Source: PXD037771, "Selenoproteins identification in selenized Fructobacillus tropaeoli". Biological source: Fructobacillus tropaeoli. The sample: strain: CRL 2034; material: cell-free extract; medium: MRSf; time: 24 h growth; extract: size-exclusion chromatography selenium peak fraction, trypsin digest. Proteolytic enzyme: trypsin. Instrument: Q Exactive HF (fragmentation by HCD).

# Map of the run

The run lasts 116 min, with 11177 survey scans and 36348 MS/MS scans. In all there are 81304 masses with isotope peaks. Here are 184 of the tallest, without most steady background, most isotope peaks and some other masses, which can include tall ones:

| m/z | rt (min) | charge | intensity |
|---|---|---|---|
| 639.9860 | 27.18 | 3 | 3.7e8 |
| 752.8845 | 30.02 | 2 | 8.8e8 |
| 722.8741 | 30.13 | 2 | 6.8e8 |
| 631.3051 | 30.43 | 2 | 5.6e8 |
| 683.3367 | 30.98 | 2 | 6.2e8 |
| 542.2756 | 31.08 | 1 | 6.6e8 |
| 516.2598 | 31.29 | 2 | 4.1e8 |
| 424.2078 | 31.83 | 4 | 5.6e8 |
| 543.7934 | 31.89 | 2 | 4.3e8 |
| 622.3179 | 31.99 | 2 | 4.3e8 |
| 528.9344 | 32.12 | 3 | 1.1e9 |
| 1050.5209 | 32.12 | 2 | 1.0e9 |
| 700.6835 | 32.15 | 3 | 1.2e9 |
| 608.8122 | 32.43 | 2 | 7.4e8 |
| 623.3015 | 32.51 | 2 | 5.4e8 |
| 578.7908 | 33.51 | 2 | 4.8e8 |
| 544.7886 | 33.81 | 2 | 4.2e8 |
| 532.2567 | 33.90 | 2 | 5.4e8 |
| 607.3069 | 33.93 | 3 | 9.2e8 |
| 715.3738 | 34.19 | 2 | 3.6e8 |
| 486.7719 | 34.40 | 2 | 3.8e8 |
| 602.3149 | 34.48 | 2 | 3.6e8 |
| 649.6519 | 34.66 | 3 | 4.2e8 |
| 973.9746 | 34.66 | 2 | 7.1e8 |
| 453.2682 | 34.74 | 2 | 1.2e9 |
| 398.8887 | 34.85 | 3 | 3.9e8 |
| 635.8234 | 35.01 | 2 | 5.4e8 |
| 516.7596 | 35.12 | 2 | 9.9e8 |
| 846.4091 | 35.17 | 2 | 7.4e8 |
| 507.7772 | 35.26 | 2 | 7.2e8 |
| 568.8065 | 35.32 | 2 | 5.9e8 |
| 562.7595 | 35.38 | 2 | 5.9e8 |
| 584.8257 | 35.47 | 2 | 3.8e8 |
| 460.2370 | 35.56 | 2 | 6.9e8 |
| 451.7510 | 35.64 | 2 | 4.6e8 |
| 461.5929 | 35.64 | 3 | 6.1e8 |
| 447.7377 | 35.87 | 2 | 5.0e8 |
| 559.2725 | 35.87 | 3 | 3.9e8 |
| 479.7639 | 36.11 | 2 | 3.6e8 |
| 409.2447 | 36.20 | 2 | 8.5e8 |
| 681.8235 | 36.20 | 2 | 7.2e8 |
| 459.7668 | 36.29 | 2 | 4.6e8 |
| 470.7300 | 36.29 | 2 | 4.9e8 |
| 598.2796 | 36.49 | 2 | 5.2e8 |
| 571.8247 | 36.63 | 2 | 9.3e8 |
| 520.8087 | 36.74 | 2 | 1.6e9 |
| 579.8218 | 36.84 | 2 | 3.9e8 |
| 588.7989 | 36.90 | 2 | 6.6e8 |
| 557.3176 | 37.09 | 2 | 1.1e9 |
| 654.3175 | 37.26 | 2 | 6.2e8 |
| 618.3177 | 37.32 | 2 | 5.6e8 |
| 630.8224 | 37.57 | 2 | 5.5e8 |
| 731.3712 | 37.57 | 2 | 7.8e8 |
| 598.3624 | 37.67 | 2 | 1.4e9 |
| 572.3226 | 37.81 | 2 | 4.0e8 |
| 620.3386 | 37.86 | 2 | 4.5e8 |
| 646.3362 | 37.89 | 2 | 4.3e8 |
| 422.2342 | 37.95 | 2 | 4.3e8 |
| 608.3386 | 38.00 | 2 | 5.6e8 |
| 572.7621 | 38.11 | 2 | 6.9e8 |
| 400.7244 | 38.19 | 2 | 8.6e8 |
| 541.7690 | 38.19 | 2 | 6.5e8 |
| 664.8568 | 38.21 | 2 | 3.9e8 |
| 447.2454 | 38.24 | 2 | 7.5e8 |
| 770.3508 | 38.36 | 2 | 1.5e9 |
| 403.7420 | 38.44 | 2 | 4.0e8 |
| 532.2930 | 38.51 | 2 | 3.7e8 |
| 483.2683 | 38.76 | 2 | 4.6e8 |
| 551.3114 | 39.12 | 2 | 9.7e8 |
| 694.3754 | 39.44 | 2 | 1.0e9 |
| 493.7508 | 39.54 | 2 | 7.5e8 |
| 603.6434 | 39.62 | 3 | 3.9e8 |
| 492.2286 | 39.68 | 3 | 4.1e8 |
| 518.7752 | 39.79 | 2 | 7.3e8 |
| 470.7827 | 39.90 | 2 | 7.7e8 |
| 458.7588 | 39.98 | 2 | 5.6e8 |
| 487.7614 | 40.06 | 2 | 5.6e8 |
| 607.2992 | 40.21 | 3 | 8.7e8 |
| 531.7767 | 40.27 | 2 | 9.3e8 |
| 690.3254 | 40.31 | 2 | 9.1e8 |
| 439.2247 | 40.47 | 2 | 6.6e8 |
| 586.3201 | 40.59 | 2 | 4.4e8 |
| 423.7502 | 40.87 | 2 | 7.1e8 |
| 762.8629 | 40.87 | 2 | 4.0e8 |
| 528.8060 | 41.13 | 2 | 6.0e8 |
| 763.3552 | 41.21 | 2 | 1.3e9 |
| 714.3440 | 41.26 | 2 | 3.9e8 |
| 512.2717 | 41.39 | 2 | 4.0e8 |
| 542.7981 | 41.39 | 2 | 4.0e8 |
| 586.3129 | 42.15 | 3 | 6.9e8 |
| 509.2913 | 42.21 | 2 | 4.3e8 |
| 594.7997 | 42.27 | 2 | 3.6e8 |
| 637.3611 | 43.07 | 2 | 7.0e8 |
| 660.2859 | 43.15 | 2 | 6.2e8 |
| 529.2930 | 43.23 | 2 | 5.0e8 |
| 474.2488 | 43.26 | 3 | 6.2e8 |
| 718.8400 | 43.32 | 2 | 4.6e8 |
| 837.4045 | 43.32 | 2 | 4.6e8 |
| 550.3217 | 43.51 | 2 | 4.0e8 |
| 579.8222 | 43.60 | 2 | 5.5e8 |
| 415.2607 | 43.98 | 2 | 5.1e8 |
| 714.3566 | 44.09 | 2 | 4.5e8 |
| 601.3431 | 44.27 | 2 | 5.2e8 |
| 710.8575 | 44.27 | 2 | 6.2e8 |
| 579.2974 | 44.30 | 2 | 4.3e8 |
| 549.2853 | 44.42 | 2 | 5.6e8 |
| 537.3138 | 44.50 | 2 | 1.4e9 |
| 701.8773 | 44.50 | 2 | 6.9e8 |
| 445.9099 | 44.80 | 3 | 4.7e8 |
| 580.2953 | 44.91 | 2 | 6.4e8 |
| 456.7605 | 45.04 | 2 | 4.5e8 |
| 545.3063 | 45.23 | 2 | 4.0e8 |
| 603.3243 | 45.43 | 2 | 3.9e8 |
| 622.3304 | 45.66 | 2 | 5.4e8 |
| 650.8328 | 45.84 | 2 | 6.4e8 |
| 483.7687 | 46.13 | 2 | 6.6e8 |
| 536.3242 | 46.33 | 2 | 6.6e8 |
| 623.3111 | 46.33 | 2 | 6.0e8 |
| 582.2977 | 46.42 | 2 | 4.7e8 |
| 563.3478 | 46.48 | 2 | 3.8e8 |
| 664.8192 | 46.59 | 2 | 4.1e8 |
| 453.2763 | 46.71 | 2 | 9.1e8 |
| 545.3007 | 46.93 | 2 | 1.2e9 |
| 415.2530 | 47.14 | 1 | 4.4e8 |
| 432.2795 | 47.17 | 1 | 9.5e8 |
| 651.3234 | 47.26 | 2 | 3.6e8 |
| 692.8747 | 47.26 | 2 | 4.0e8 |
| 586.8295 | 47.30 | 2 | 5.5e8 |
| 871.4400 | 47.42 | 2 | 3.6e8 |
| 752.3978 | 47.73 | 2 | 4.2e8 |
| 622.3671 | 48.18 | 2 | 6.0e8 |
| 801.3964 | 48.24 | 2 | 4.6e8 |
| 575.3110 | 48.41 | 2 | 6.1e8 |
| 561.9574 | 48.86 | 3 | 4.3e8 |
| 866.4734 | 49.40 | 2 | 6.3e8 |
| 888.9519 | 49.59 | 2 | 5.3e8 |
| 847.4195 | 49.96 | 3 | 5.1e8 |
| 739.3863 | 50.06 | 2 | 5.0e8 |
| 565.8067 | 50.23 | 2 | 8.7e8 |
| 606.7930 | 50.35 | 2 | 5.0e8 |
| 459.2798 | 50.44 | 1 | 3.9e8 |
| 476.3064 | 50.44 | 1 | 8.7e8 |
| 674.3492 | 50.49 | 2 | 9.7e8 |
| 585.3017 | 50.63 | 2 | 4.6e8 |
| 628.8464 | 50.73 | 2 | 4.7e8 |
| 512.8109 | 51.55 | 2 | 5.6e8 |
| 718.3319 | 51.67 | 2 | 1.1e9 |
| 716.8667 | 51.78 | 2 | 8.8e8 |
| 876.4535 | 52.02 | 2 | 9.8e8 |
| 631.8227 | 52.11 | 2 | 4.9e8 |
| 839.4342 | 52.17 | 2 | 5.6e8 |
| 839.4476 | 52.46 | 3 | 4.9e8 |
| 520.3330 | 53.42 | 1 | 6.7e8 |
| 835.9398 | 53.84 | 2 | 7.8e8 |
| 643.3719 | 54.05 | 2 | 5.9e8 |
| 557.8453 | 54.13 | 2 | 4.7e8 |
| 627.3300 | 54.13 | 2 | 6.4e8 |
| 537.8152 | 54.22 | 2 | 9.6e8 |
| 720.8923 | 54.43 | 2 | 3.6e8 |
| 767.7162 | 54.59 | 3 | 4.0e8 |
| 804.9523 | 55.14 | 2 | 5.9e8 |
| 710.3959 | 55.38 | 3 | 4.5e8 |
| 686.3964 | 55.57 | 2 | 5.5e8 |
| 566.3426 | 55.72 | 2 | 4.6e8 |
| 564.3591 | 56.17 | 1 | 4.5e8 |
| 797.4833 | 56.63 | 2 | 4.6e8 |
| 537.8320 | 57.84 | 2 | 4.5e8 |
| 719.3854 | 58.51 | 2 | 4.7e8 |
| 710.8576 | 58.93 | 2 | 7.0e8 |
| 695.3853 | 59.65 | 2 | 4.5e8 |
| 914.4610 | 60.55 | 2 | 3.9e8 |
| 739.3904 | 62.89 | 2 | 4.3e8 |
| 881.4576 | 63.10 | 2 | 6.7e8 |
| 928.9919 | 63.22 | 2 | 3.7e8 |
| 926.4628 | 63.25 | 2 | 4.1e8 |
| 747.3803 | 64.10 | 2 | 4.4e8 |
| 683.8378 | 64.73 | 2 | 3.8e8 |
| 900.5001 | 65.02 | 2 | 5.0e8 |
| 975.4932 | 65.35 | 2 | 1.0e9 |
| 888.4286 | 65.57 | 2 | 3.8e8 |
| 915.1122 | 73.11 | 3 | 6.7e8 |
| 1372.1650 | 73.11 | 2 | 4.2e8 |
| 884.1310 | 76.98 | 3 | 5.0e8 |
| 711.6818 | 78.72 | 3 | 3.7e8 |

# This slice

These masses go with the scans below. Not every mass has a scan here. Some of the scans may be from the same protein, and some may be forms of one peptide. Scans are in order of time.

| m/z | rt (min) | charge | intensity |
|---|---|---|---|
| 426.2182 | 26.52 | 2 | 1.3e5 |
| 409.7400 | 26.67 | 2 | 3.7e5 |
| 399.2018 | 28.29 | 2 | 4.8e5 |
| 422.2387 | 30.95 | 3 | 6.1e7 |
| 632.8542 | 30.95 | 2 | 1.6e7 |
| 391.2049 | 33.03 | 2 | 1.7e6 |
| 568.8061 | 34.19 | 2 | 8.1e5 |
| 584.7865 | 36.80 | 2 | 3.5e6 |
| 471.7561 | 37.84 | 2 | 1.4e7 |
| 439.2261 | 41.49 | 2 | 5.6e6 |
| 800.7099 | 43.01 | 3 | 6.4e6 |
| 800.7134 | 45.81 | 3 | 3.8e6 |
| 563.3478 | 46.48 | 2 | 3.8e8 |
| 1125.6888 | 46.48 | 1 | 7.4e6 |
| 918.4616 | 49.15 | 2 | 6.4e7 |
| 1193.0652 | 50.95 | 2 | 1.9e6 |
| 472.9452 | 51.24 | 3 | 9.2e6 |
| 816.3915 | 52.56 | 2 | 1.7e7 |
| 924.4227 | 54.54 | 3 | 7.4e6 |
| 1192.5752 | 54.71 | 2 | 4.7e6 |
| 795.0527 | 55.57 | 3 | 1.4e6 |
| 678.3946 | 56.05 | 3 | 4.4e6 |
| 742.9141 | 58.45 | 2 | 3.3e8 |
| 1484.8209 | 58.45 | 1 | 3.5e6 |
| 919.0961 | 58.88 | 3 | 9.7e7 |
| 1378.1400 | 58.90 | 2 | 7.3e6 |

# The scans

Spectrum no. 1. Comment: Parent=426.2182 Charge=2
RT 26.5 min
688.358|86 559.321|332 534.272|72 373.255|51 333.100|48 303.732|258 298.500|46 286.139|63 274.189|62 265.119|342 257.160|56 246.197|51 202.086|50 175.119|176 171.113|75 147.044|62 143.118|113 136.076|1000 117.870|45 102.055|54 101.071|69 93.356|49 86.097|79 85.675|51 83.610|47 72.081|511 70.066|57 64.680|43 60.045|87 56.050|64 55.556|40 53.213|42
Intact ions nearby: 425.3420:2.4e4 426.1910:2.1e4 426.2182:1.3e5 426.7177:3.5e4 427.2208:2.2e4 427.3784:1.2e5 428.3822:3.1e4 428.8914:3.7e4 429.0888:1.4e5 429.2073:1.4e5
Call: YEGEVVR, probability 0.99
Source protein: Large ribosomal subunit protein uL6 (rplF, A0ABN9YWA8)
Explained peaks: 72.081 Imm-V; 102.055 Imm-E; 136.076 Imm-Y; 175.119 y(1); 257.160 y(2)-NH3; 265.119 a(2); 274.189 y(2); 286.139 int GEV; 373.255 y(3); 559.321 y(5); 688.358 y(6)

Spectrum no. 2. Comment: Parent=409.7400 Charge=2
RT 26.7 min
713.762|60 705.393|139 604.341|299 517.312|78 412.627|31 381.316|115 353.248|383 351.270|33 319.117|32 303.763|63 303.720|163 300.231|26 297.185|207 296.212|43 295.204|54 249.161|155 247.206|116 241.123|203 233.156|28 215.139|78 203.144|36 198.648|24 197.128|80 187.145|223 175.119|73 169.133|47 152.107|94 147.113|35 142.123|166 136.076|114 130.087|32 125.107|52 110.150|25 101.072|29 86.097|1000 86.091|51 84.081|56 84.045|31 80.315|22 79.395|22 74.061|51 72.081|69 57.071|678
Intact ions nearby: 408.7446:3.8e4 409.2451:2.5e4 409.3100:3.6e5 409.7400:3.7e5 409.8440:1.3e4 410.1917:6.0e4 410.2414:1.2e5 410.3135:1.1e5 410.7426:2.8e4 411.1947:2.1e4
Call: LTSTQLR, probability 0.95
Source protein: Large ribosomal subunit protein bL19 (rplS, A0A3F3GX72)
Explained peaks: 74.061 Imm-T; 84.045 Imm-Q-NH3; 86.097 Imm-L/I; 101.072 Imm-Q; 175.119 y(1); 187.145 a(2); 197.128 b(2)-H2O; 215.139 b(2); 517.312 y(4); 604.341 y(5); 705.393 y(6)

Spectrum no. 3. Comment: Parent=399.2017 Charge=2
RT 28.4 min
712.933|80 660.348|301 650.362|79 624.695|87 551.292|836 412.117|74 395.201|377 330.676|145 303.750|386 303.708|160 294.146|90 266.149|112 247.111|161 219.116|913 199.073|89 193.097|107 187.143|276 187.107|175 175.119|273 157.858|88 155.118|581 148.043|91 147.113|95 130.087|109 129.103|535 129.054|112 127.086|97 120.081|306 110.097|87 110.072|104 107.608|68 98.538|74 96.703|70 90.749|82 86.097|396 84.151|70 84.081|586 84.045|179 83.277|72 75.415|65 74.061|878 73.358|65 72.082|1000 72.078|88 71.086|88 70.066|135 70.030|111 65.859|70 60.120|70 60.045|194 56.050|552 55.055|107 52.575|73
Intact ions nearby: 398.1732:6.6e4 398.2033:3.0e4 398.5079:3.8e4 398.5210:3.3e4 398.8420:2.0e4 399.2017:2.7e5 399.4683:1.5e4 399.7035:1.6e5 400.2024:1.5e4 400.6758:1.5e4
Call: M(ox)VGVGYR, probability 0.99
Source protein: Large ribosomal subunit protein uL6 (rplF, A0ABN9YWA8)
Explained peaks: 72.082 Imm-V; 175.119 y(1); 219.116 a(2); 247.111 b(2); 395.201 y(3); 551.292 y(5); 650.362 y(6)

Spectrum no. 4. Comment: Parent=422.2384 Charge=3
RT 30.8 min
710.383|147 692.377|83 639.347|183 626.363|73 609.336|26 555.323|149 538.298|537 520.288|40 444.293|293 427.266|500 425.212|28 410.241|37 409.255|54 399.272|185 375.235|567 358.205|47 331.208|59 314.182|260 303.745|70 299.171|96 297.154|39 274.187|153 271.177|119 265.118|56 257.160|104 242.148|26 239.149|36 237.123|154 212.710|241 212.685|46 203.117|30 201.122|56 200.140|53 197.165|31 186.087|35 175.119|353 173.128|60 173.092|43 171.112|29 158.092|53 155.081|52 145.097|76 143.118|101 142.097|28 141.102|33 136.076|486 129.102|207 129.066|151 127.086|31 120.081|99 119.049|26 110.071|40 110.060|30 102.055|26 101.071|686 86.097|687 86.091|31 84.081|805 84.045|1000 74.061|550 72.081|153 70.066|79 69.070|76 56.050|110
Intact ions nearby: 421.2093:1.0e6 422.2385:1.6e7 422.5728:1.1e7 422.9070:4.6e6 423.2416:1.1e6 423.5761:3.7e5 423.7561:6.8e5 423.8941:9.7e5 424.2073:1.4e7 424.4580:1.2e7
Call: KGAGIQATYTVR, probability 0.99
Source protein: Large ribosomal subunit protein bL19 (rplS, A0A3F3GX72)
Explained peaks: 72.081 Imm-V; 74.061 Imm-T; 84.045 Imm-Q-NH3; 84.081 Imm-K-NH3; 86.097 Imm-L/I; 101.071 Imm-Q; 129.066 int GA; 136.076 Imm-Y; 143.118 int GI-CO; 145.097 int AT-CO; 155.081 int AT-H2O; 158.092 y(1)-NH3; 171.112 int GI; 173.092 int AT; 173.128 int TV-CO; 175.119 y(1); 186.087 int GAG; 201.122 int TV; 237.123 int TY-CO; 239.149 b(3)-H2O; 242.148 int IQ; 257.160 b(3); 265.118 int TY; 274.187 y(2); 297.154 b(4)-NH3; 299.171 int GIQ; 314.182 b(4); 358.205 y(3)-NH3; 375.235 y(3); 399.272 a(5); 409.255 b(5)-H2O; 410.241 b(5)-NH3; 427.266 b(5); 520.288 y(4)-H2O; 538.298 y(4); 555.323 b(6); 609.336 b(7)-NH3; 626.363 b(7); 639.347 y(5); 692.377 y(6)-H2O; 710.383 y(6)

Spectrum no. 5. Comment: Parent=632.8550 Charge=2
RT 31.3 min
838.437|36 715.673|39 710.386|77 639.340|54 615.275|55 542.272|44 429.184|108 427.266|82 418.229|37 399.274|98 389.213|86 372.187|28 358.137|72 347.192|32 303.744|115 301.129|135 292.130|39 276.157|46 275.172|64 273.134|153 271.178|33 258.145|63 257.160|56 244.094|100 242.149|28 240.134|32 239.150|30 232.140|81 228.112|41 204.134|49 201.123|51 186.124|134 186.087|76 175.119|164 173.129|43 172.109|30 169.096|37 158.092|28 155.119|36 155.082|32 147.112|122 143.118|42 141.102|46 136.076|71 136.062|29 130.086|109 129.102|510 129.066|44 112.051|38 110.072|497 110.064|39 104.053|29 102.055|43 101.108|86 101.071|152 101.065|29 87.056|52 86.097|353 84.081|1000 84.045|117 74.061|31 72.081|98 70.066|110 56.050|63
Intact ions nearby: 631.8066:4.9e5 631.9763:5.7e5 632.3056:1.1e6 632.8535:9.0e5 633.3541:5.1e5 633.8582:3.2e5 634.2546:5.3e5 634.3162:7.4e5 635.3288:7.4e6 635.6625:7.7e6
The same neutral mass as scan 4, in a different charge state and at about the same time. Recurring here: that scan's b(3), b(5), y(1), y(5) and y(6).
Call: KGAGIQATYTVR, probability 0.99
Source protein: Large ribosomal subunit protein bL19 (rplS, A0A3F3GX72)
Explained peaks: 72.081 Imm-V; 74.061 Imm-T; 84.045 Imm-Q-NH3; 84.081 Imm-K-NH3; 86.097 Imm-L/I; 101.071 Imm-Q; 101.108 a(1); 136.076 Imm-Y; 158.092 y(1)-NH3; 169.096 b(2)-NH3; 175.119 y(1); 186.087 int GAG; 186.124 b(2); 239.150 b(3)-H2O; 240.134 b(3)-NH3; 242.149 int AGI; 257.160 b(3); 427.266 b(5); 639.340 y(5); 710.386 y(6); 838.437 y(7)

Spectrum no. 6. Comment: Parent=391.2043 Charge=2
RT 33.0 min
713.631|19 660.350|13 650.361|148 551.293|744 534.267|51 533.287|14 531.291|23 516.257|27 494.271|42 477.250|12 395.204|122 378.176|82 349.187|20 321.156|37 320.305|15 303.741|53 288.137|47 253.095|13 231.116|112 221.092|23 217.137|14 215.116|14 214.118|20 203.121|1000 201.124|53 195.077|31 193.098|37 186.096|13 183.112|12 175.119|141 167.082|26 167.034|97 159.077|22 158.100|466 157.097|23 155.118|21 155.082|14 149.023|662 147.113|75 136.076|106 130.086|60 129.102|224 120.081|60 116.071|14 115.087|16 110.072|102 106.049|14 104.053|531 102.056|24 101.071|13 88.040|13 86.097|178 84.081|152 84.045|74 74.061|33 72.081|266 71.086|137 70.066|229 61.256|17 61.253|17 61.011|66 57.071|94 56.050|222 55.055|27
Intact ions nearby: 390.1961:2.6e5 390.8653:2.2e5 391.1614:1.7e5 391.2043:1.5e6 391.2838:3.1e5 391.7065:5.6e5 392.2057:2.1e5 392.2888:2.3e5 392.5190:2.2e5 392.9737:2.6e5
Against scan 3, this peptide measures about 15.99 Da lighter. Shared peaks include that scan's y(1), y(3), y(5) and y(6). Moved by the same mass: scan 3's b(2) to 231.116.
Call: MVGVGYR, probability 0.99
Source protein: Large ribosomal subunit protein uL6 (rplF, A0ABN9YWA8)
Explained peaks: 72.081 Imm-V; 104.053 Imm-M; 129.102 int VG-CO; 136.076 Imm-Y; 157.097 int VG; 175.119 y(1); 193.098 int GY-CO; 203.121 a(2); 214.118 int GVG; 221.092 int GY; 231.116 b(2); 288.137 b(3); 321.156 y(2)-NH3; 378.176 y(3)-NH3; 395.204 y(3); 477.250 y(4)-NH3; 494.271 y(4); 534.267 y(5)-NH3; 551.293 y(5); 650.361 y(6)

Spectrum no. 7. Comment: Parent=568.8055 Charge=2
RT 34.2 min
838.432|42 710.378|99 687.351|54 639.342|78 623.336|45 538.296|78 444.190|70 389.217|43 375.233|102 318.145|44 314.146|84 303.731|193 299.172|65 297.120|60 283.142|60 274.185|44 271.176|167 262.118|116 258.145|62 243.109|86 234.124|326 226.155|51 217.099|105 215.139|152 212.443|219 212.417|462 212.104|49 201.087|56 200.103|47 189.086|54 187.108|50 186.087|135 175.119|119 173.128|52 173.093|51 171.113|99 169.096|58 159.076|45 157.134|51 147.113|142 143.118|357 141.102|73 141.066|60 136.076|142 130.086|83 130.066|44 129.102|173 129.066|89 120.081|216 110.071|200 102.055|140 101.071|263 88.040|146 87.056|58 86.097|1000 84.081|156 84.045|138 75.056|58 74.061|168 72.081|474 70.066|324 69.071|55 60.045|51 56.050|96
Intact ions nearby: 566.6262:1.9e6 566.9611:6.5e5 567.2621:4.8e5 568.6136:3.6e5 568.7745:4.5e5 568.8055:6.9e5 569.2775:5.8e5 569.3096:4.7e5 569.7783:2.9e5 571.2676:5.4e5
Relative to scan 4, this peptide measures about 128.10 Da lighter. Shared peaks include that scan's y(1), y(2), y(3), y(4), y(5) and y(6). Moved by the same mass: scan 4's b(3) to 129.066 (b(2) here), b(4) to 186.087 (b(3) here), b(5) to 299.172 (b(4) here).
Call: GAGIQATYTVR, probability 0.99
Source protein: Large ribosomal subunit protein bL19 (rplS, A0A3F3GX72)
Explained peaks: 72.081 Imm-V; 74.061 Imm-T; 84.045 Imm-Q-NH3; 86.097 Imm-L/I; 101.071 a(2); 129.066 b(2); 136.076 Imm-Y; 175.119 y(1); 186.087 b(3); 271.176 a(4); 274.185 y(2); 299.172 b(4); 375.233 y(3); 538.296 y(4); 639.342 y(5); 710.378 y(6); 838.432 y(7)

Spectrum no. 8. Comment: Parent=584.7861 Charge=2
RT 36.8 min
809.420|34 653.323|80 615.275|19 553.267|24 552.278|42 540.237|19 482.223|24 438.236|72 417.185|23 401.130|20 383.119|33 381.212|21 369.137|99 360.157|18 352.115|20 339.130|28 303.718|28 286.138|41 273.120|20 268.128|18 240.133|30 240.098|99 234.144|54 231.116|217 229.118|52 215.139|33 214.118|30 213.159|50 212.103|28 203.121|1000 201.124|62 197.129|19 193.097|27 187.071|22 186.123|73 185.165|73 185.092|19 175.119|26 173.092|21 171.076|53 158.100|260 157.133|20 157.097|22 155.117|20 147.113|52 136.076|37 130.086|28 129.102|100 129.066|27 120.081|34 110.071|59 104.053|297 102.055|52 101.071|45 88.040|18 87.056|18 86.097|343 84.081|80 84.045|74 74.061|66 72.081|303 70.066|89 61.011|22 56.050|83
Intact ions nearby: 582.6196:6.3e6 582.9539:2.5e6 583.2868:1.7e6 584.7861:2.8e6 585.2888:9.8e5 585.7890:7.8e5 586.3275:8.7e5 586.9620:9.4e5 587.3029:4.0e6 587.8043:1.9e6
Call: MVEGVTNGFSK, probability 0.99
Source protein: Large ribosomal subunit protein uL6 (rplF, A0ABN9YWA8)
Explained peaks: 72.081 Imm-V; 74.061 Imm-T; 84.045 Imm-E-H2O; 84.081 Imm-K-NH3; 87.056 Imm-N; 102.055 Imm-E; 104.053 Imm-M; 120.081 Imm-F; 129.102 y(1)-H2O; 130.086 y(1)-NH3; 147.113 y(1); 157.097 int GV; 187.071 int EG; 201.124 int VT; 203.121 a(2); 229.118 int VE; 231.116 b(2); 234.144 y(2); 268.128 y(5)-NH3++; 273.120 int TNG; 286.138 int VEG; 360.157 b(3); 381.212 y(3); 417.185 b(4); 438.236 y(4); 552.278 y(5); 653.323 y(6); 809.420 y(8)

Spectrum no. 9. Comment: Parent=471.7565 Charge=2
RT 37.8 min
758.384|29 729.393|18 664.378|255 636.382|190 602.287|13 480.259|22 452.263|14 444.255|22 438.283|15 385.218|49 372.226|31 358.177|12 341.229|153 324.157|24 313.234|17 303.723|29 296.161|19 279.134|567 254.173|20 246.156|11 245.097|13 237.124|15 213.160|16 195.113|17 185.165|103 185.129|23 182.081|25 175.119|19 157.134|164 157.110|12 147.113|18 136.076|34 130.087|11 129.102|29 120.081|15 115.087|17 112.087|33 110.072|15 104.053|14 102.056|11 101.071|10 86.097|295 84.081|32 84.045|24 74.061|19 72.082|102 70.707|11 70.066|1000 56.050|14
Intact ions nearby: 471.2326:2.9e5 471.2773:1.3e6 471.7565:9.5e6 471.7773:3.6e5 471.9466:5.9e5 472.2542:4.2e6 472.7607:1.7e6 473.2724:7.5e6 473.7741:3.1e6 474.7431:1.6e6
Call: AIRPPEPY, probability 0.90
Source protein: Large ribosomal subunit protein uL6 (rplF, A0ABN9YWA8)
Explained peaks: 70.066 Imm-P; 84.045 Imm-E-H2O; 86.097 Imm-L/I; 102.056 Imm-E; 112.087 Imm-R-NH3; 136.076 Imm-Y; 157.134 a(2); 182.081 y(1); 185.129 b(2); 195.113 int PP; 279.134 y(2); 313.234 a(3); 324.157 int PPE; 341.229 b(3); 438.283 b(4); 480.259 int RPPE; 602.287 y(5); 636.382 a(6); 664.378 b(6); 758.384 y(6)

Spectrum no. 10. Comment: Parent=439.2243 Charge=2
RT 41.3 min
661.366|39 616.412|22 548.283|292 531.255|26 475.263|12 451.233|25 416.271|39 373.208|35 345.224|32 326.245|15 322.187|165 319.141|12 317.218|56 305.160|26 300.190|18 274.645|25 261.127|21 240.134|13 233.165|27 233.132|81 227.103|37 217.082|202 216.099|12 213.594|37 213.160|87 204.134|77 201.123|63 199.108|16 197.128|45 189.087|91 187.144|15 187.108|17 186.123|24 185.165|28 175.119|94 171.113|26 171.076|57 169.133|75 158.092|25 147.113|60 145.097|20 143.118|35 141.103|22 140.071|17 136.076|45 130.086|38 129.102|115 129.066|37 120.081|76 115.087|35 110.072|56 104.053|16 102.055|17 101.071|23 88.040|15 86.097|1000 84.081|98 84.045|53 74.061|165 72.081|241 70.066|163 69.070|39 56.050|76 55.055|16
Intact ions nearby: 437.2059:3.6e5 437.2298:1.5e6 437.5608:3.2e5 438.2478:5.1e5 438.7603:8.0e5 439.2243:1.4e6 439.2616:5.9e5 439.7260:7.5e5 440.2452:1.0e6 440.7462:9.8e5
Call: TDIPEFR, probability 0.99
Source protein: Large ribosomal subunit protein bL19 (rplS, A0A3F3GX72)
Explained peaks: 70.066 Imm-P; 74.061 a(1); 84.045 Imm-E-H2O; 86.097 Imm-L/I; 88.040 Imm-D; 102.055 Imm-E; 120.081 Imm-F; 158.092 y(1)-NH3; 175.119 y(1); 189.087 a(2); 199.108 int PE-CO; 217.082 b(2); 227.103 int PE; 274.645 y(4)++; 305.160 y(2)-NH3; 322.187 y(2); 451.233 y(3); 531.255 y(4)-NH3; 548.283 y(4); 661.366 y(5)

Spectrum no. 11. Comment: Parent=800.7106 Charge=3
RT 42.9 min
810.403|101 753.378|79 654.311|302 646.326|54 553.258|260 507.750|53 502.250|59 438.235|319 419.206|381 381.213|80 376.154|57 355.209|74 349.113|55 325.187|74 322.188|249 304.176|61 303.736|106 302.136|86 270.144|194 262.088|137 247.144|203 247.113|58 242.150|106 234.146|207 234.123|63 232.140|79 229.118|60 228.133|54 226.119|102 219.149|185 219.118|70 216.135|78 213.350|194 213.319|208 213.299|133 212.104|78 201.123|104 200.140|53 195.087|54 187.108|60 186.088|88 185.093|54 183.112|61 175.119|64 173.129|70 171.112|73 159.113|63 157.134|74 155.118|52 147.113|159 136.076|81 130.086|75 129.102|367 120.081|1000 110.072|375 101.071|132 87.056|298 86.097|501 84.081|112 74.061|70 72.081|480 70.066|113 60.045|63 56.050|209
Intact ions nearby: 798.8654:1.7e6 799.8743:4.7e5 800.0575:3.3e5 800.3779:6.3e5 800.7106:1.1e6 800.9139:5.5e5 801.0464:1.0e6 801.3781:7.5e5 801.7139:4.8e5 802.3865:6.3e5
Relative to scan 8, the neutral mass is about 1231.55 Da heavier. The peaks in common include that scan's y(1), y(2), y(3) and y(4).
Call: ALHGTTTANFSNM(ox)VEGVTN(deam)GFSK, probability 0.90
Source protein: Large ribosomal subunit protein uL6 (rplF, A0ABN9YWA8)
Explained peaks: 60.045 Imm-S; 72.081 Imm-V; 74.061 y(1)++; 84.081 Imm-K-NH3; 86.097 Imm-L/I; 87.056 Imm-N; 110.072 Imm-H; 120.081 Imm-F; 129.102 y(1)-H2O; 130.086 y(1)-NH3; 147.113 y(1); 157.134 a(2); 173.129 int VT-CO; 183.112 int VT-H2O; 186.088 int AN; 195.087 int HG; 201.123 int VT; 216.135 y(2)-H2O; 219.118 int M(ox)V-CO; 229.118 int VE; 234.146 y(2); 247.113 int M(ox)V; 262.088 int NM(ox); 304.176 b(3)-H2O; 322.188 b(3); 376.154 int M(ox)VE; 381.213 y(3); 438.235 y(4); 507.750 b(10)++; 553.258 y(5); 654.311 y(6); 753.378 b(8); 810.403 y(8)

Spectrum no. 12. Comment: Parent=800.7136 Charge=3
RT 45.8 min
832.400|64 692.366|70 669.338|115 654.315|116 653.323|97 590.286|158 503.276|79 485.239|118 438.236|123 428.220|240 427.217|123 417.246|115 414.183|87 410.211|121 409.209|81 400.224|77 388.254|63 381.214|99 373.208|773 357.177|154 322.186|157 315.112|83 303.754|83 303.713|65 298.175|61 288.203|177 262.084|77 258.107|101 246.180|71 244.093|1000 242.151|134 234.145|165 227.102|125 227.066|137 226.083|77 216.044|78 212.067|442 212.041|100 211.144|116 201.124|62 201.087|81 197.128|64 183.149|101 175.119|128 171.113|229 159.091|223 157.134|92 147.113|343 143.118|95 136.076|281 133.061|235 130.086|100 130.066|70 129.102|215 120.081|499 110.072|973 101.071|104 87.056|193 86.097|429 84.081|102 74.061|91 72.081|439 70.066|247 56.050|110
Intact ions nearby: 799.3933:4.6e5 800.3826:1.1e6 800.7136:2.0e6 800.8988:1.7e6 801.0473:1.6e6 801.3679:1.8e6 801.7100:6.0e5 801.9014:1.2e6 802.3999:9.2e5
Call: ALHGTTTANFSNM(ox)VEGVTNGFSK selected as M+1, probability 0.25 or ALHGTTTANFSNM(ox)VEGVTN(deam)GFSK, probability 0.10
A deamidated peptide is hard to tell from a heavier isotope of the unmodified one.
Source protein: Large ribosomal subunit protein uL6 (rplF, A0ABN9YWA8), if the peptide is right
Explained peaks for the first candidate: 72.081 Imm-V; 74.061 y(1)++; 84.081 Imm-K-NH3; 86.097 Imm-L/I; 87.056 Imm-N; 110.072 Imm-H; 120.081 Imm-F; 129.102 y(1)-H2O; 130.086 y(1)-NH3; 147.113 y(1); 157.134 a(2); 234.145 y(2); 322.186 b(3); 381.214 y(3); 438.236 y(4); 653.323 y(6)

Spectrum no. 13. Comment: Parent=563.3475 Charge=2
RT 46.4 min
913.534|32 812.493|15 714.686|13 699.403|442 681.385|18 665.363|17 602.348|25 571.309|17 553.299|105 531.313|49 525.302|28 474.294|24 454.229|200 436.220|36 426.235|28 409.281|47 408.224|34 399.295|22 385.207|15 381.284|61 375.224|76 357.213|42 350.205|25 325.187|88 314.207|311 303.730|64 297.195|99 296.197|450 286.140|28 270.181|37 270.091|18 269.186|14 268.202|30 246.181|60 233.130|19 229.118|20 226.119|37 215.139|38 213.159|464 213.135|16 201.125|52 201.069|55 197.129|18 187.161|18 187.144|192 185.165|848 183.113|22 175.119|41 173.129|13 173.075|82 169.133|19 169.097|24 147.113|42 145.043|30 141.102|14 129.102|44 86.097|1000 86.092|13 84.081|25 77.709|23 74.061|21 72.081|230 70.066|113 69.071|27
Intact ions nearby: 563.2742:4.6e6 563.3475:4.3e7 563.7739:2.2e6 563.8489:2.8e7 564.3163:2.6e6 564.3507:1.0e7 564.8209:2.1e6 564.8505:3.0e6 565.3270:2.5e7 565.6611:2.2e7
Call: IVTIPAGVEVK, probability 0.99
Source protein: Large ribosomal subunit protein uL6 (rplF, A0ABN9YWA8)
Explained peaks: 70.066 Imm-P; 72.081 Imm-V; 74.061 Imm-T; 84.081 Imm-K-NH3; 86.097 Imm-L/I; 129.102 y(1)-H2O; 141.102 int PA-CO; 147.113 y(1); 169.097 int PA; 173.129 int VT-CO; 183.113 int VT-H2O; 185.165 a(2); 187.144 int TI-CO; 197.129 int TI-H2O; 201.125 int VT; 213.159 b(2); 215.139 int TI; 226.119 int PAG; 229.118 int VE; 246.181 y(2); 286.140 int GVE; 296.197 b(3)-H2O; 314.207 b(3); 325.187 int PAGV; 350.205 y(7)++; 357.213 y(3)-H2O; 375.224 y(3); 385.207 int GVEV; 409.281 b(4)-H2O; 454.229 int PAGVE; 474.294 y(4); 531.313 y(5); 553.299 int PAGVEV; 602.348 y(6); 699.403 y(7); 812.493 y(8); 913.534 y(9)

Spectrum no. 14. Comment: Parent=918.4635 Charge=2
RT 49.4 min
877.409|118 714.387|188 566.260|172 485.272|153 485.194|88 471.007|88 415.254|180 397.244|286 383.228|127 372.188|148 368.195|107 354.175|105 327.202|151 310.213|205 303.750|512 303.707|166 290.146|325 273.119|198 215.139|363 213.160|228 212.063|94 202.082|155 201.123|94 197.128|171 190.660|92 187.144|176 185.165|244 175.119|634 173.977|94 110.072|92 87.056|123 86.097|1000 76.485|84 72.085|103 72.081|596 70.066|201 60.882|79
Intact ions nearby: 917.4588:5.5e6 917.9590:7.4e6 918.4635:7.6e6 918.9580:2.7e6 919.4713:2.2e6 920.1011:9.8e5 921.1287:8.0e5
Call: LTLSVGYSHPVDFEDR selected as M+1, probability 0.70
Source protein: Large ribosomal subunit protein uL6 (rplF, A0ABN9YWA8), if the peptide is right
Explained peaks: 70.066 Imm-P; 72.081 Imm-V; 86.097 Imm-L/I; 110.072 Imm-H; 175.119 y(1); 187.144 a(2); 197.128 b(2)-H2O; 201.123 int LS; 215.139 b(2); 273.119 y(2)-NH3; 290.146 y(2); 310.213 b(3)-H2O; 397.244 b(4)-H2O; 415.254 b(4); 566.260 y(4); 877.409 y(7)

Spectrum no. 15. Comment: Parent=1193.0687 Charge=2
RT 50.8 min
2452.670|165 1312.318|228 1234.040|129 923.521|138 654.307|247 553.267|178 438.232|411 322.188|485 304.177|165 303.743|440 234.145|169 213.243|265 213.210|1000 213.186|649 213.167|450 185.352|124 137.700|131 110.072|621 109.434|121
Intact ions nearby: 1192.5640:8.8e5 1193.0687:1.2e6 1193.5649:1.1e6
Call: ALHGTTTANFSNMVEGVTN(deam)GFSK selected as M+1, probability 0.60
Source protein: Large ribosomal subunit protein uL6 (rplF, A0ABN9YWA8), if the peptide is right
Explained peaks: 110.072 Imm-H; 234.145 y(2); 304.177 b(3)-H2O; 322.188 b(3); 438.232 y(4); 553.267 y(5); 654.307 y(6)

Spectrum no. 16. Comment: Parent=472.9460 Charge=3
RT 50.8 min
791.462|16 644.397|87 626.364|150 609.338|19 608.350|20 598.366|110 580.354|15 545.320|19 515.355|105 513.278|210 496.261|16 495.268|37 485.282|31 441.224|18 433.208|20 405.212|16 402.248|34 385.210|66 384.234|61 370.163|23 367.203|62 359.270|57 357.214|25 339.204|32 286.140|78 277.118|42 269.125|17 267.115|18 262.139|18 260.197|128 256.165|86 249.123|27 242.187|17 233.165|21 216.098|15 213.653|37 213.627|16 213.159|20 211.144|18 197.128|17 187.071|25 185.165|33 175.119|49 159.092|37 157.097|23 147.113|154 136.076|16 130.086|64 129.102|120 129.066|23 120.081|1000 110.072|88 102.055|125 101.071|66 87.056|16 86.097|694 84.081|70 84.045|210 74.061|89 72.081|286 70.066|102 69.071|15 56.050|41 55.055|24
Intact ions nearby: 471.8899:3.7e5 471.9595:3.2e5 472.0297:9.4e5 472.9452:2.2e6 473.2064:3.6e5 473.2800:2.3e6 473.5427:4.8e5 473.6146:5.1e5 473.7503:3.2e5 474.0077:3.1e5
Call: ERVQLFEGVVIK, probability 0.99
Source protein: Large ribosomal subunit protein bL19 (rplS, A0A3F3GX72)
Explained peaks: 72.081 Imm-V; 74.061 y(1)++; 84.045 Imm-E-H2O; 84.081 Imm-K-NH3; 86.097 Imm-L/I; 101.071 Imm-Q; 102.055 a(1); 120.081 Imm-F; 129.102 y(1)-H2O; 130.086 y(1)-NH3; 147.113 y(1); 157.097 int GV; 185.165 int VI-CO; 187.071 int EG; 213.159 int VI; 242.187 y(2)-H2O; 249.123 int FE-CO; 256.165 int GVV; 260.197 y(2); 269.125 b(2)-NH3; 277.118 int FE; 286.140 int EGV; 384.234 int RVQ; 385.210 int EGVV; 433.208 int FEGV; 485.282 a(4); 495.268 b(4)-H2O; 513.278 b(4); 515.355 y(5); 598.366 a(5); 608.350 b(5)-H2O; 609.338 b(5)-NH3; 626.364 b(5); 644.397 y(6); 791.462 y(7)

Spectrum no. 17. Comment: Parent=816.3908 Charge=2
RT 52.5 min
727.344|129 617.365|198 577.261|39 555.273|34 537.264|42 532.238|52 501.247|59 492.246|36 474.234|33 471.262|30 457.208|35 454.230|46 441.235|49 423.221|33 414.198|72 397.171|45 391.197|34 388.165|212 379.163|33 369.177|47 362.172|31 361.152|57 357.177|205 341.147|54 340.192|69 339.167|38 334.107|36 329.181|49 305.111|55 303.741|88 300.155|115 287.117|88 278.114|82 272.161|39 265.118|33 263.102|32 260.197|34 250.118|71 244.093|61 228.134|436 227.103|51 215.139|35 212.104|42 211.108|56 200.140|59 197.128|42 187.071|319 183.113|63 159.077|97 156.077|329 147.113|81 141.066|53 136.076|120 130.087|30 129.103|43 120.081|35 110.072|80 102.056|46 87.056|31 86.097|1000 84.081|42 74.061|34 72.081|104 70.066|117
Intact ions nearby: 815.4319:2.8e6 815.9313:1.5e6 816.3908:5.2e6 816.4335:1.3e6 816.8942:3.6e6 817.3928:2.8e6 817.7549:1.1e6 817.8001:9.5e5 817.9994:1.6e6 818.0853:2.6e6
Call: GELNYTINPEITMH, probability 0.99
Source protein: Large ribosomal subunit protein uL6 (rplF, A0ABN9YWA8)
Explained peaks: 70.066 Imm-P; 74.061 Imm-T; 86.097 Imm-L/I; 87.056 Imm-N; 102.056 Imm-E; 110.072 Imm-H; 136.076 Imm-Y; 156.077 y(1); 159.077 a(2); 187.071 b(2); 197.128 int TI-H2O; 200.140 int LN-CO; 212.104 int NP; 215.139 int TI; 227.103 int PE; 228.134 int LN; 250.118 int NY-CO; 265.118 int YT; 272.161 a(3); 278.114 int NY; 287.117 y(2); 300.155 b(3); 329.181 int TIN; 339.167 int ELN-H2O; 341.147 int NPE; 357.177 int ELN; 361.152 int NYT-H2O; 379.163 int NYT; 388.165 y(3); 391.197 int LNY; 397.171 b(4)-NH3; 414.198 b(4); 441.235 int PEIT; 454.230 int INPE; 492.246 int LNYT; 501.247 y(4); 577.261 b(5); 727.344 y(6)

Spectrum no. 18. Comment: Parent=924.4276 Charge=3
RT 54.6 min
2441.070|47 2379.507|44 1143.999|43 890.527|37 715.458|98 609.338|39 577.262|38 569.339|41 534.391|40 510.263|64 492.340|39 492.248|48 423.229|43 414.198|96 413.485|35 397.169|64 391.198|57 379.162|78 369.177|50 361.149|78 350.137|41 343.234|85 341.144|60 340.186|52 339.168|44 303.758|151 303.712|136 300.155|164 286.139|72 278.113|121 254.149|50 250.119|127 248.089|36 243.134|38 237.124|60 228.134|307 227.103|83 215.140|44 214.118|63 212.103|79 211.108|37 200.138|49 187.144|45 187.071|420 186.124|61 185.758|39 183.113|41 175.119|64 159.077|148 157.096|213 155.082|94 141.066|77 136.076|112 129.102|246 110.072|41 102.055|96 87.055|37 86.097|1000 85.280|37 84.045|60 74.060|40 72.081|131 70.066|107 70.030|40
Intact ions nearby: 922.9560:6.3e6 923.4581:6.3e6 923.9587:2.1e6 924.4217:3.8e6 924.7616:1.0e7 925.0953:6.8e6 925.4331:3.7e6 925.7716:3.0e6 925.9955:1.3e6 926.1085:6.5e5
Against scan 17, the neutral mass is about 1139.49 Da heavier. Recurring here: that scan's b(2), b(3), b(4) and b(5).
Call: GELNYTINPEITMHM(ox)DGTEVSFTR, probability 0.60 or GELNYTINPEITM(ox)HMDGTEVSFTR, probability 0.30
Too few site-determining ions to place the modification firmly.
Source protein: Large ribosomal subunit protein uL6 (rplF, A0ABN9YWA8)
Explained peaks for the first candidate: 70.066 Imm-P; 72.081 Imm-V; 74.060 Imm-T; 84.045 Imm-E-H2O; 86.097 Imm-L/I; 87.055 Imm-N; 102.055 Imm-E; 110.072 Imm-H; 136.076 Imm-Y; 159.077 a(2); 175.119 y(1); 187.071 b(2); 187.144 int TI-CO; 200.138 int LN-CO; 212.103 int NP; 215.140 int TI; 227.103 int PE; 228.134 int LN; 243.134 int EL; 250.119 int NY-CO; 278.113 int NY; 300.155 b(3); 340.186 int PEI; 341.144 int NPE; 361.149 int NYT-H2O; 379.162 int NYT; 391.198 int LNY; 397.169 b(4)-NH3; 414.198 b(4); 492.248 int LNYT; 510.263 y(4); 577.262 b(5); 609.338 y(5)

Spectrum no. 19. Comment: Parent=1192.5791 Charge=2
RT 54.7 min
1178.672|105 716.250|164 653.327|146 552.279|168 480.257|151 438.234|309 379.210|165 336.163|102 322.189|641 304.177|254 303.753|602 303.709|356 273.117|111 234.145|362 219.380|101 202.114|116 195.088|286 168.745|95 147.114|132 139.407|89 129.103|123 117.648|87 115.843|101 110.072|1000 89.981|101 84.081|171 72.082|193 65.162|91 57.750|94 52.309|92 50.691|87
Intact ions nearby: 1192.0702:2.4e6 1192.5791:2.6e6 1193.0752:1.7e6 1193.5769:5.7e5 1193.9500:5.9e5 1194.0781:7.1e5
Call: ALHGTTTANFSNMVEGVTNGFSK selected as M+1, probability 0.90
Source protein: Large ribosomal subunit protein uL6 (rplF, A0ABN9YWA8)
Explained peaks: 72.082 Imm-V; 84.081 Imm-K-NH3; 110.072 Imm-H; 129.103 y(1)-H2O; 147.114 y(1); 195.088 int HG; 234.145 y(2); 304.177 b(3)-H2O; 322.189 b(3); 379.210 b(4); 438.234 y(4); 480.257 b(5); 552.279 y(5); 653.327 y(6)

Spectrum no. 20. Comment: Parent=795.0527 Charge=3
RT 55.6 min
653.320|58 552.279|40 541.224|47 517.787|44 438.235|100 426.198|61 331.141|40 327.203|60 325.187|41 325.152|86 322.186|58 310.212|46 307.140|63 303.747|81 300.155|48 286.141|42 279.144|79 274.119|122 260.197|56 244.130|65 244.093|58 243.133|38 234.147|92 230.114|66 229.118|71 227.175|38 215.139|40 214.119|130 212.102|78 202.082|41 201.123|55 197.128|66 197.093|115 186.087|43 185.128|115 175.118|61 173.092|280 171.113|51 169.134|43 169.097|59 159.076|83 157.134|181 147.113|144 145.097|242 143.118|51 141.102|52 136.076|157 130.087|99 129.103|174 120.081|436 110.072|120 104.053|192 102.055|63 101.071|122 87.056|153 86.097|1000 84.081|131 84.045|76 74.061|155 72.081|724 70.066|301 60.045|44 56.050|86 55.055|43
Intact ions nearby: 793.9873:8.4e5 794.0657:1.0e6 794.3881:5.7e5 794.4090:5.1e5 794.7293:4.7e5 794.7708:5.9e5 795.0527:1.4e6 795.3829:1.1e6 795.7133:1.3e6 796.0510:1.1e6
Against scan 8, the neutral mass is about 1214.58 Da heavier. Recurring here: that scan's y(1), y(2), y(4), y(5) and y(6).
Call: ALHGTTTANFSNMVEGVTNGFSK, probability 0.90
Source protein: Large ribosomal subunit protein uL6 (rplF, A0ABN9YWA8)
Explained peaks: 60.045 Imm-S; 72.081 Imm-V; 74.061 y(1)++; 84.045 Imm-E-H2O; 84.081 Imm-K-NH3; 86.097 Imm-L/I; 87.056 Imm-N; 102.055 Imm-E; 104.053 Imm-M; 110.072 Imm-H; 120.081 Imm-F; 129.103 y(1)-H2O; 130.087 y(1)-NH3; 145.097 int TA-CO; 147.113 y(1); 157.134 a(2); 159.076 int GT; 173.092 int TA; 185.128 b(2); 186.087 int AN; 201.123 int VT; 202.082 int SN; 229.118 int VE; 234.147 y(2); 286.141 int VEG; 322.186 b(3); 438.235 y(4); 552.279 y(5); 653.320 y(6)

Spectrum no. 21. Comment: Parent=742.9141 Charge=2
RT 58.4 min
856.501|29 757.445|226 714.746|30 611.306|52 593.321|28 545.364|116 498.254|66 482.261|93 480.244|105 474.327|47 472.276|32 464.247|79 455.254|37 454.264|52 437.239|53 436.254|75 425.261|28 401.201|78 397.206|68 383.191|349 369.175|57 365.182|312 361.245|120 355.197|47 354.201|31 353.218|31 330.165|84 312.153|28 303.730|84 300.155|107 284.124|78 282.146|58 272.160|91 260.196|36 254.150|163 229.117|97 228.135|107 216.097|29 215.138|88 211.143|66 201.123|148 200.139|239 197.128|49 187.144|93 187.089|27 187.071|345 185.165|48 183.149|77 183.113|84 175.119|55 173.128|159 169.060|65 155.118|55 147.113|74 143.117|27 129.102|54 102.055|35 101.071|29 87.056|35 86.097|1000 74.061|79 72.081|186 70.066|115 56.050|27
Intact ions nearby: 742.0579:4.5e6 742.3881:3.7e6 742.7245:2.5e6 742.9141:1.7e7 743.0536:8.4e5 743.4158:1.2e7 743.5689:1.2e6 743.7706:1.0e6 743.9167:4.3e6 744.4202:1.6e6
Call: EGLTVEVPDALTIK, probability 0.99
Source protein: Large ribosomal subunit protein uL6 (rplF, A0ABN9YWA8)
Explained peaks: 70.066 Imm-P; 72.081 Imm-V; 74.061 Imm-T; 86.097 Imm-L/I; 102.055 a(1); 129.102 y(1)-H2O; 147.113 y(1); 169.060 b(2)-H2O; 173.128 int TV-CO; 183.113 int TV-H2O; 187.071 b(2); 187.144 int LT-CO; 197.128 int VP; 201.123 int TV; 215.138 int LT; 229.117 int VE; 260.196 y(2); 272.160 a(3); 282.146 b(3)-H2O; 284.124 int PDA; 300.155 b(3); 312.153 int VPD; 330.165 int TVE; 361.245 y(3); 383.191 b(4)-H2O; 397.206 int PDAL; 401.201 b(4); 474.327 y(4); 482.261 b(5)-H2O; 498.254 int PDALT; 545.364 y(5); 611.306 b(6)-H2O; 757.445 y(7)

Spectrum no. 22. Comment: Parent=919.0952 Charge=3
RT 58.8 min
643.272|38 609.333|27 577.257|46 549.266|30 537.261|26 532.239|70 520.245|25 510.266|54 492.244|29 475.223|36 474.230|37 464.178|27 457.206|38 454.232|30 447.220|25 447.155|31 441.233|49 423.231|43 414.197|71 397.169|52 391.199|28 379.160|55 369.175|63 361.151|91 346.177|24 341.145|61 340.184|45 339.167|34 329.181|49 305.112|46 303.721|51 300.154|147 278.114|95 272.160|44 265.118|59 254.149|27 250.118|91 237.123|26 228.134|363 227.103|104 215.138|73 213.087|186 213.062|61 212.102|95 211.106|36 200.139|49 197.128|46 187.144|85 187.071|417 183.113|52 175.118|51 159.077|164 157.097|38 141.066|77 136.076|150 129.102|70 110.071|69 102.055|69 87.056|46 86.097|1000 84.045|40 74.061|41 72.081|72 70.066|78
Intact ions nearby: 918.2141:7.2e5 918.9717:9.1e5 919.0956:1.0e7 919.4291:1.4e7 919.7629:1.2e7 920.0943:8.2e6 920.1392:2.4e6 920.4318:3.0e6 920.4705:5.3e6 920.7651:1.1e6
Relative to scan 17, the neutral mass is about 1123.50 Da heavier. The peaks in common include that scan's b(2), b(3), b(4) and b(5).
Call: GELNYTINPEITMHMDGTEVSFTR, probability 0.90
Source protein: Large ribosomal subunit protein uL6 (rplF, A0ABN9YWA8)
Explained peaks: 70.066 Imm-P; 72.081 Imm-V; 74.061 Imm-T; 84.045 Imm-E-H2O; 86.097 Imm-L/I; 87.056 Imm-N; 102.055 Imm-E; 110.071 Imm-H; 136.076 Imm-Y; 159.077 a(2); 175.118 y(1); 187.071 b(2); 187.144 int TI-CO; 197.128 int TI-H2O; 200.139 int LN-CO; 212.102 int NP; 215.138 int TI; 227.103 int PE; 228.134 int LN; 237.123 int YT-CO; 250.118 int NY-CO; 265.118 int YT; 272.160 a(3); 278.114 int NY; 300.154 b(3); 329.181 int TIN; 340.184 int PEI; 341.145 int NPE; 346.177 int ITM; 361.151 int NYT-H2O; 379.160 int NYT; 391.199 int LNY; 397.169 b(4)-NH3; 414.197 b(4); 423.231 y(3); 441.233 int PEIT; 454.232 int INPE; 475.223 int EITM; 492.244 int LNYT; 510.266 y(4); 549.266 a(5); 577.257 b(5); 609.333 y(5)

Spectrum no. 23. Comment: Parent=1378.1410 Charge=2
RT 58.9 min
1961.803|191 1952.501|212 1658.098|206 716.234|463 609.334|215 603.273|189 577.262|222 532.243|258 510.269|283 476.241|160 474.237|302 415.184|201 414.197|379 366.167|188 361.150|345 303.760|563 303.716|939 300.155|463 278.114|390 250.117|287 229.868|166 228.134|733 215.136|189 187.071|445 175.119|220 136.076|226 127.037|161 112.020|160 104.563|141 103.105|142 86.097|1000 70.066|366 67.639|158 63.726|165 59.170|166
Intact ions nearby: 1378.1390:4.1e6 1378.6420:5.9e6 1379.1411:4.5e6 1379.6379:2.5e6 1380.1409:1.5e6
Same neutral mass as scan 22, in a different charge state and at about the same time. Shared peaks include scan 22's b(2), b(3), b(4), b(5), y(1), y(4) and y(5).
Call: GELNYTINPEITMHMDGTEVSFTR, probability 0.90
Source protein: Large ribosomal subunit protein uL6 (rplF, A0ABN9YWA8)
Explained peaks: 70.066 Imm-P; 86.097 Imm-L/I; 136.076 Imm-Y; 175.119 y(1); 187.071 b(2); 300.155 b(3); 414.197 b(4); 510.269 y(4); 577.262 b(5); 609.334 y(5)

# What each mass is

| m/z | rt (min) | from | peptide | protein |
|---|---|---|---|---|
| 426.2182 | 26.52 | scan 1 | YEGEVVR | rplF |
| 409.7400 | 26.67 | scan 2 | LTSTQLR | rplS |
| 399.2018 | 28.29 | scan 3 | M(ox)VGVGYR | rplF |
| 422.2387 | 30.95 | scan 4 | KGAGIQATYTVR | rplS |
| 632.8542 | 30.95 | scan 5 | KGAGIQATYTVR | rplS |
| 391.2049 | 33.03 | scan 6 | MVGVGYR | rplF |
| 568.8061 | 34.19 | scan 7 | GAGIQATYTVR | rplS |
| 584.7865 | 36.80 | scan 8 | MVEGVTNGFSK | rplF |
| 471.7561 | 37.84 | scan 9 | AIRPPEPY | rplF |
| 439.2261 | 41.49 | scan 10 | TDIPEFR | rplS |
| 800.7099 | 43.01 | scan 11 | ALHGTTTANFSNM(ox)VEGVTN(deam)GFSK | rplF |
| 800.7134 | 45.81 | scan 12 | ALHGTTTANFSNM(ox)VEGVTNGFSK selected as M+1 (only a guess) | rplF, if the peptide is right |
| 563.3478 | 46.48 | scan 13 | IVTIPAGVEVK | rplF |
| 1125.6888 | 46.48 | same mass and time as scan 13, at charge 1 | IVTIPAGVEVK | rplF |
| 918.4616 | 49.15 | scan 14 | LTLSVGYSHPVDFEDR selected as M+1 (uncertain) | rplF, if the peptide is right |
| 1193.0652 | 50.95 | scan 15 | ALHGTTTANFSNMVEGVTN(deam)GFSK selected as M+1 (uncertain) | rplF, if the peptide is right |
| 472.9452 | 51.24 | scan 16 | ERVQLFEGVVIK | rplS |
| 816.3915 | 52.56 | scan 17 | GELNYTINPEITMH | rplF |
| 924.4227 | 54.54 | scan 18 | GELNYTINPEITMHM(ox)DGTEVSFTR (site uncertain) | rplF |
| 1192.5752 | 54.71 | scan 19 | ALHGTTTANFSNMVEGVTNGFSK selected as M+1 | rplF |
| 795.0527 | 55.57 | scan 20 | ALHGTTTANFSNMVEGVTNGFSK | rplF |
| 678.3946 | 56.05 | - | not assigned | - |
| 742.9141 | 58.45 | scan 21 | EGLTVEVPDALTIK | rplF |
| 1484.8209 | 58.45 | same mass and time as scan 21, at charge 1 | EGLTVEVPDALTIK | rplF |
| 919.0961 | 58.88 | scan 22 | GELNYTINPEITMHMDGTEVSFTR | rplF |
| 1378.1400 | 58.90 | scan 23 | GELNYTINPEITMHMDGTEVSFTR | rplF |

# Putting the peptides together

- Scans 1, 3, 6, 8, 9, 11, 13, 17, 18, 19, 20, 21, 22 and 23: 9 peptides of Large ribosomal subunit protein uL6 (rplF, A0ABN9YWA8). These scans cover residues 8-18, 31-54, 63-85, 89-95, 119-132, 150-157 and 164-170 of its 178 residues. Scans 12, 14 and 15 may belong here too.
- Scans 2, 4, 5, 7, 10 and 16: 5 peptides of Large ribosomal subunit protein bL19 (rplS, A0A3F3GX72). These scans cover residues 10-23, 40-51 and 53-64 of its 120 residues.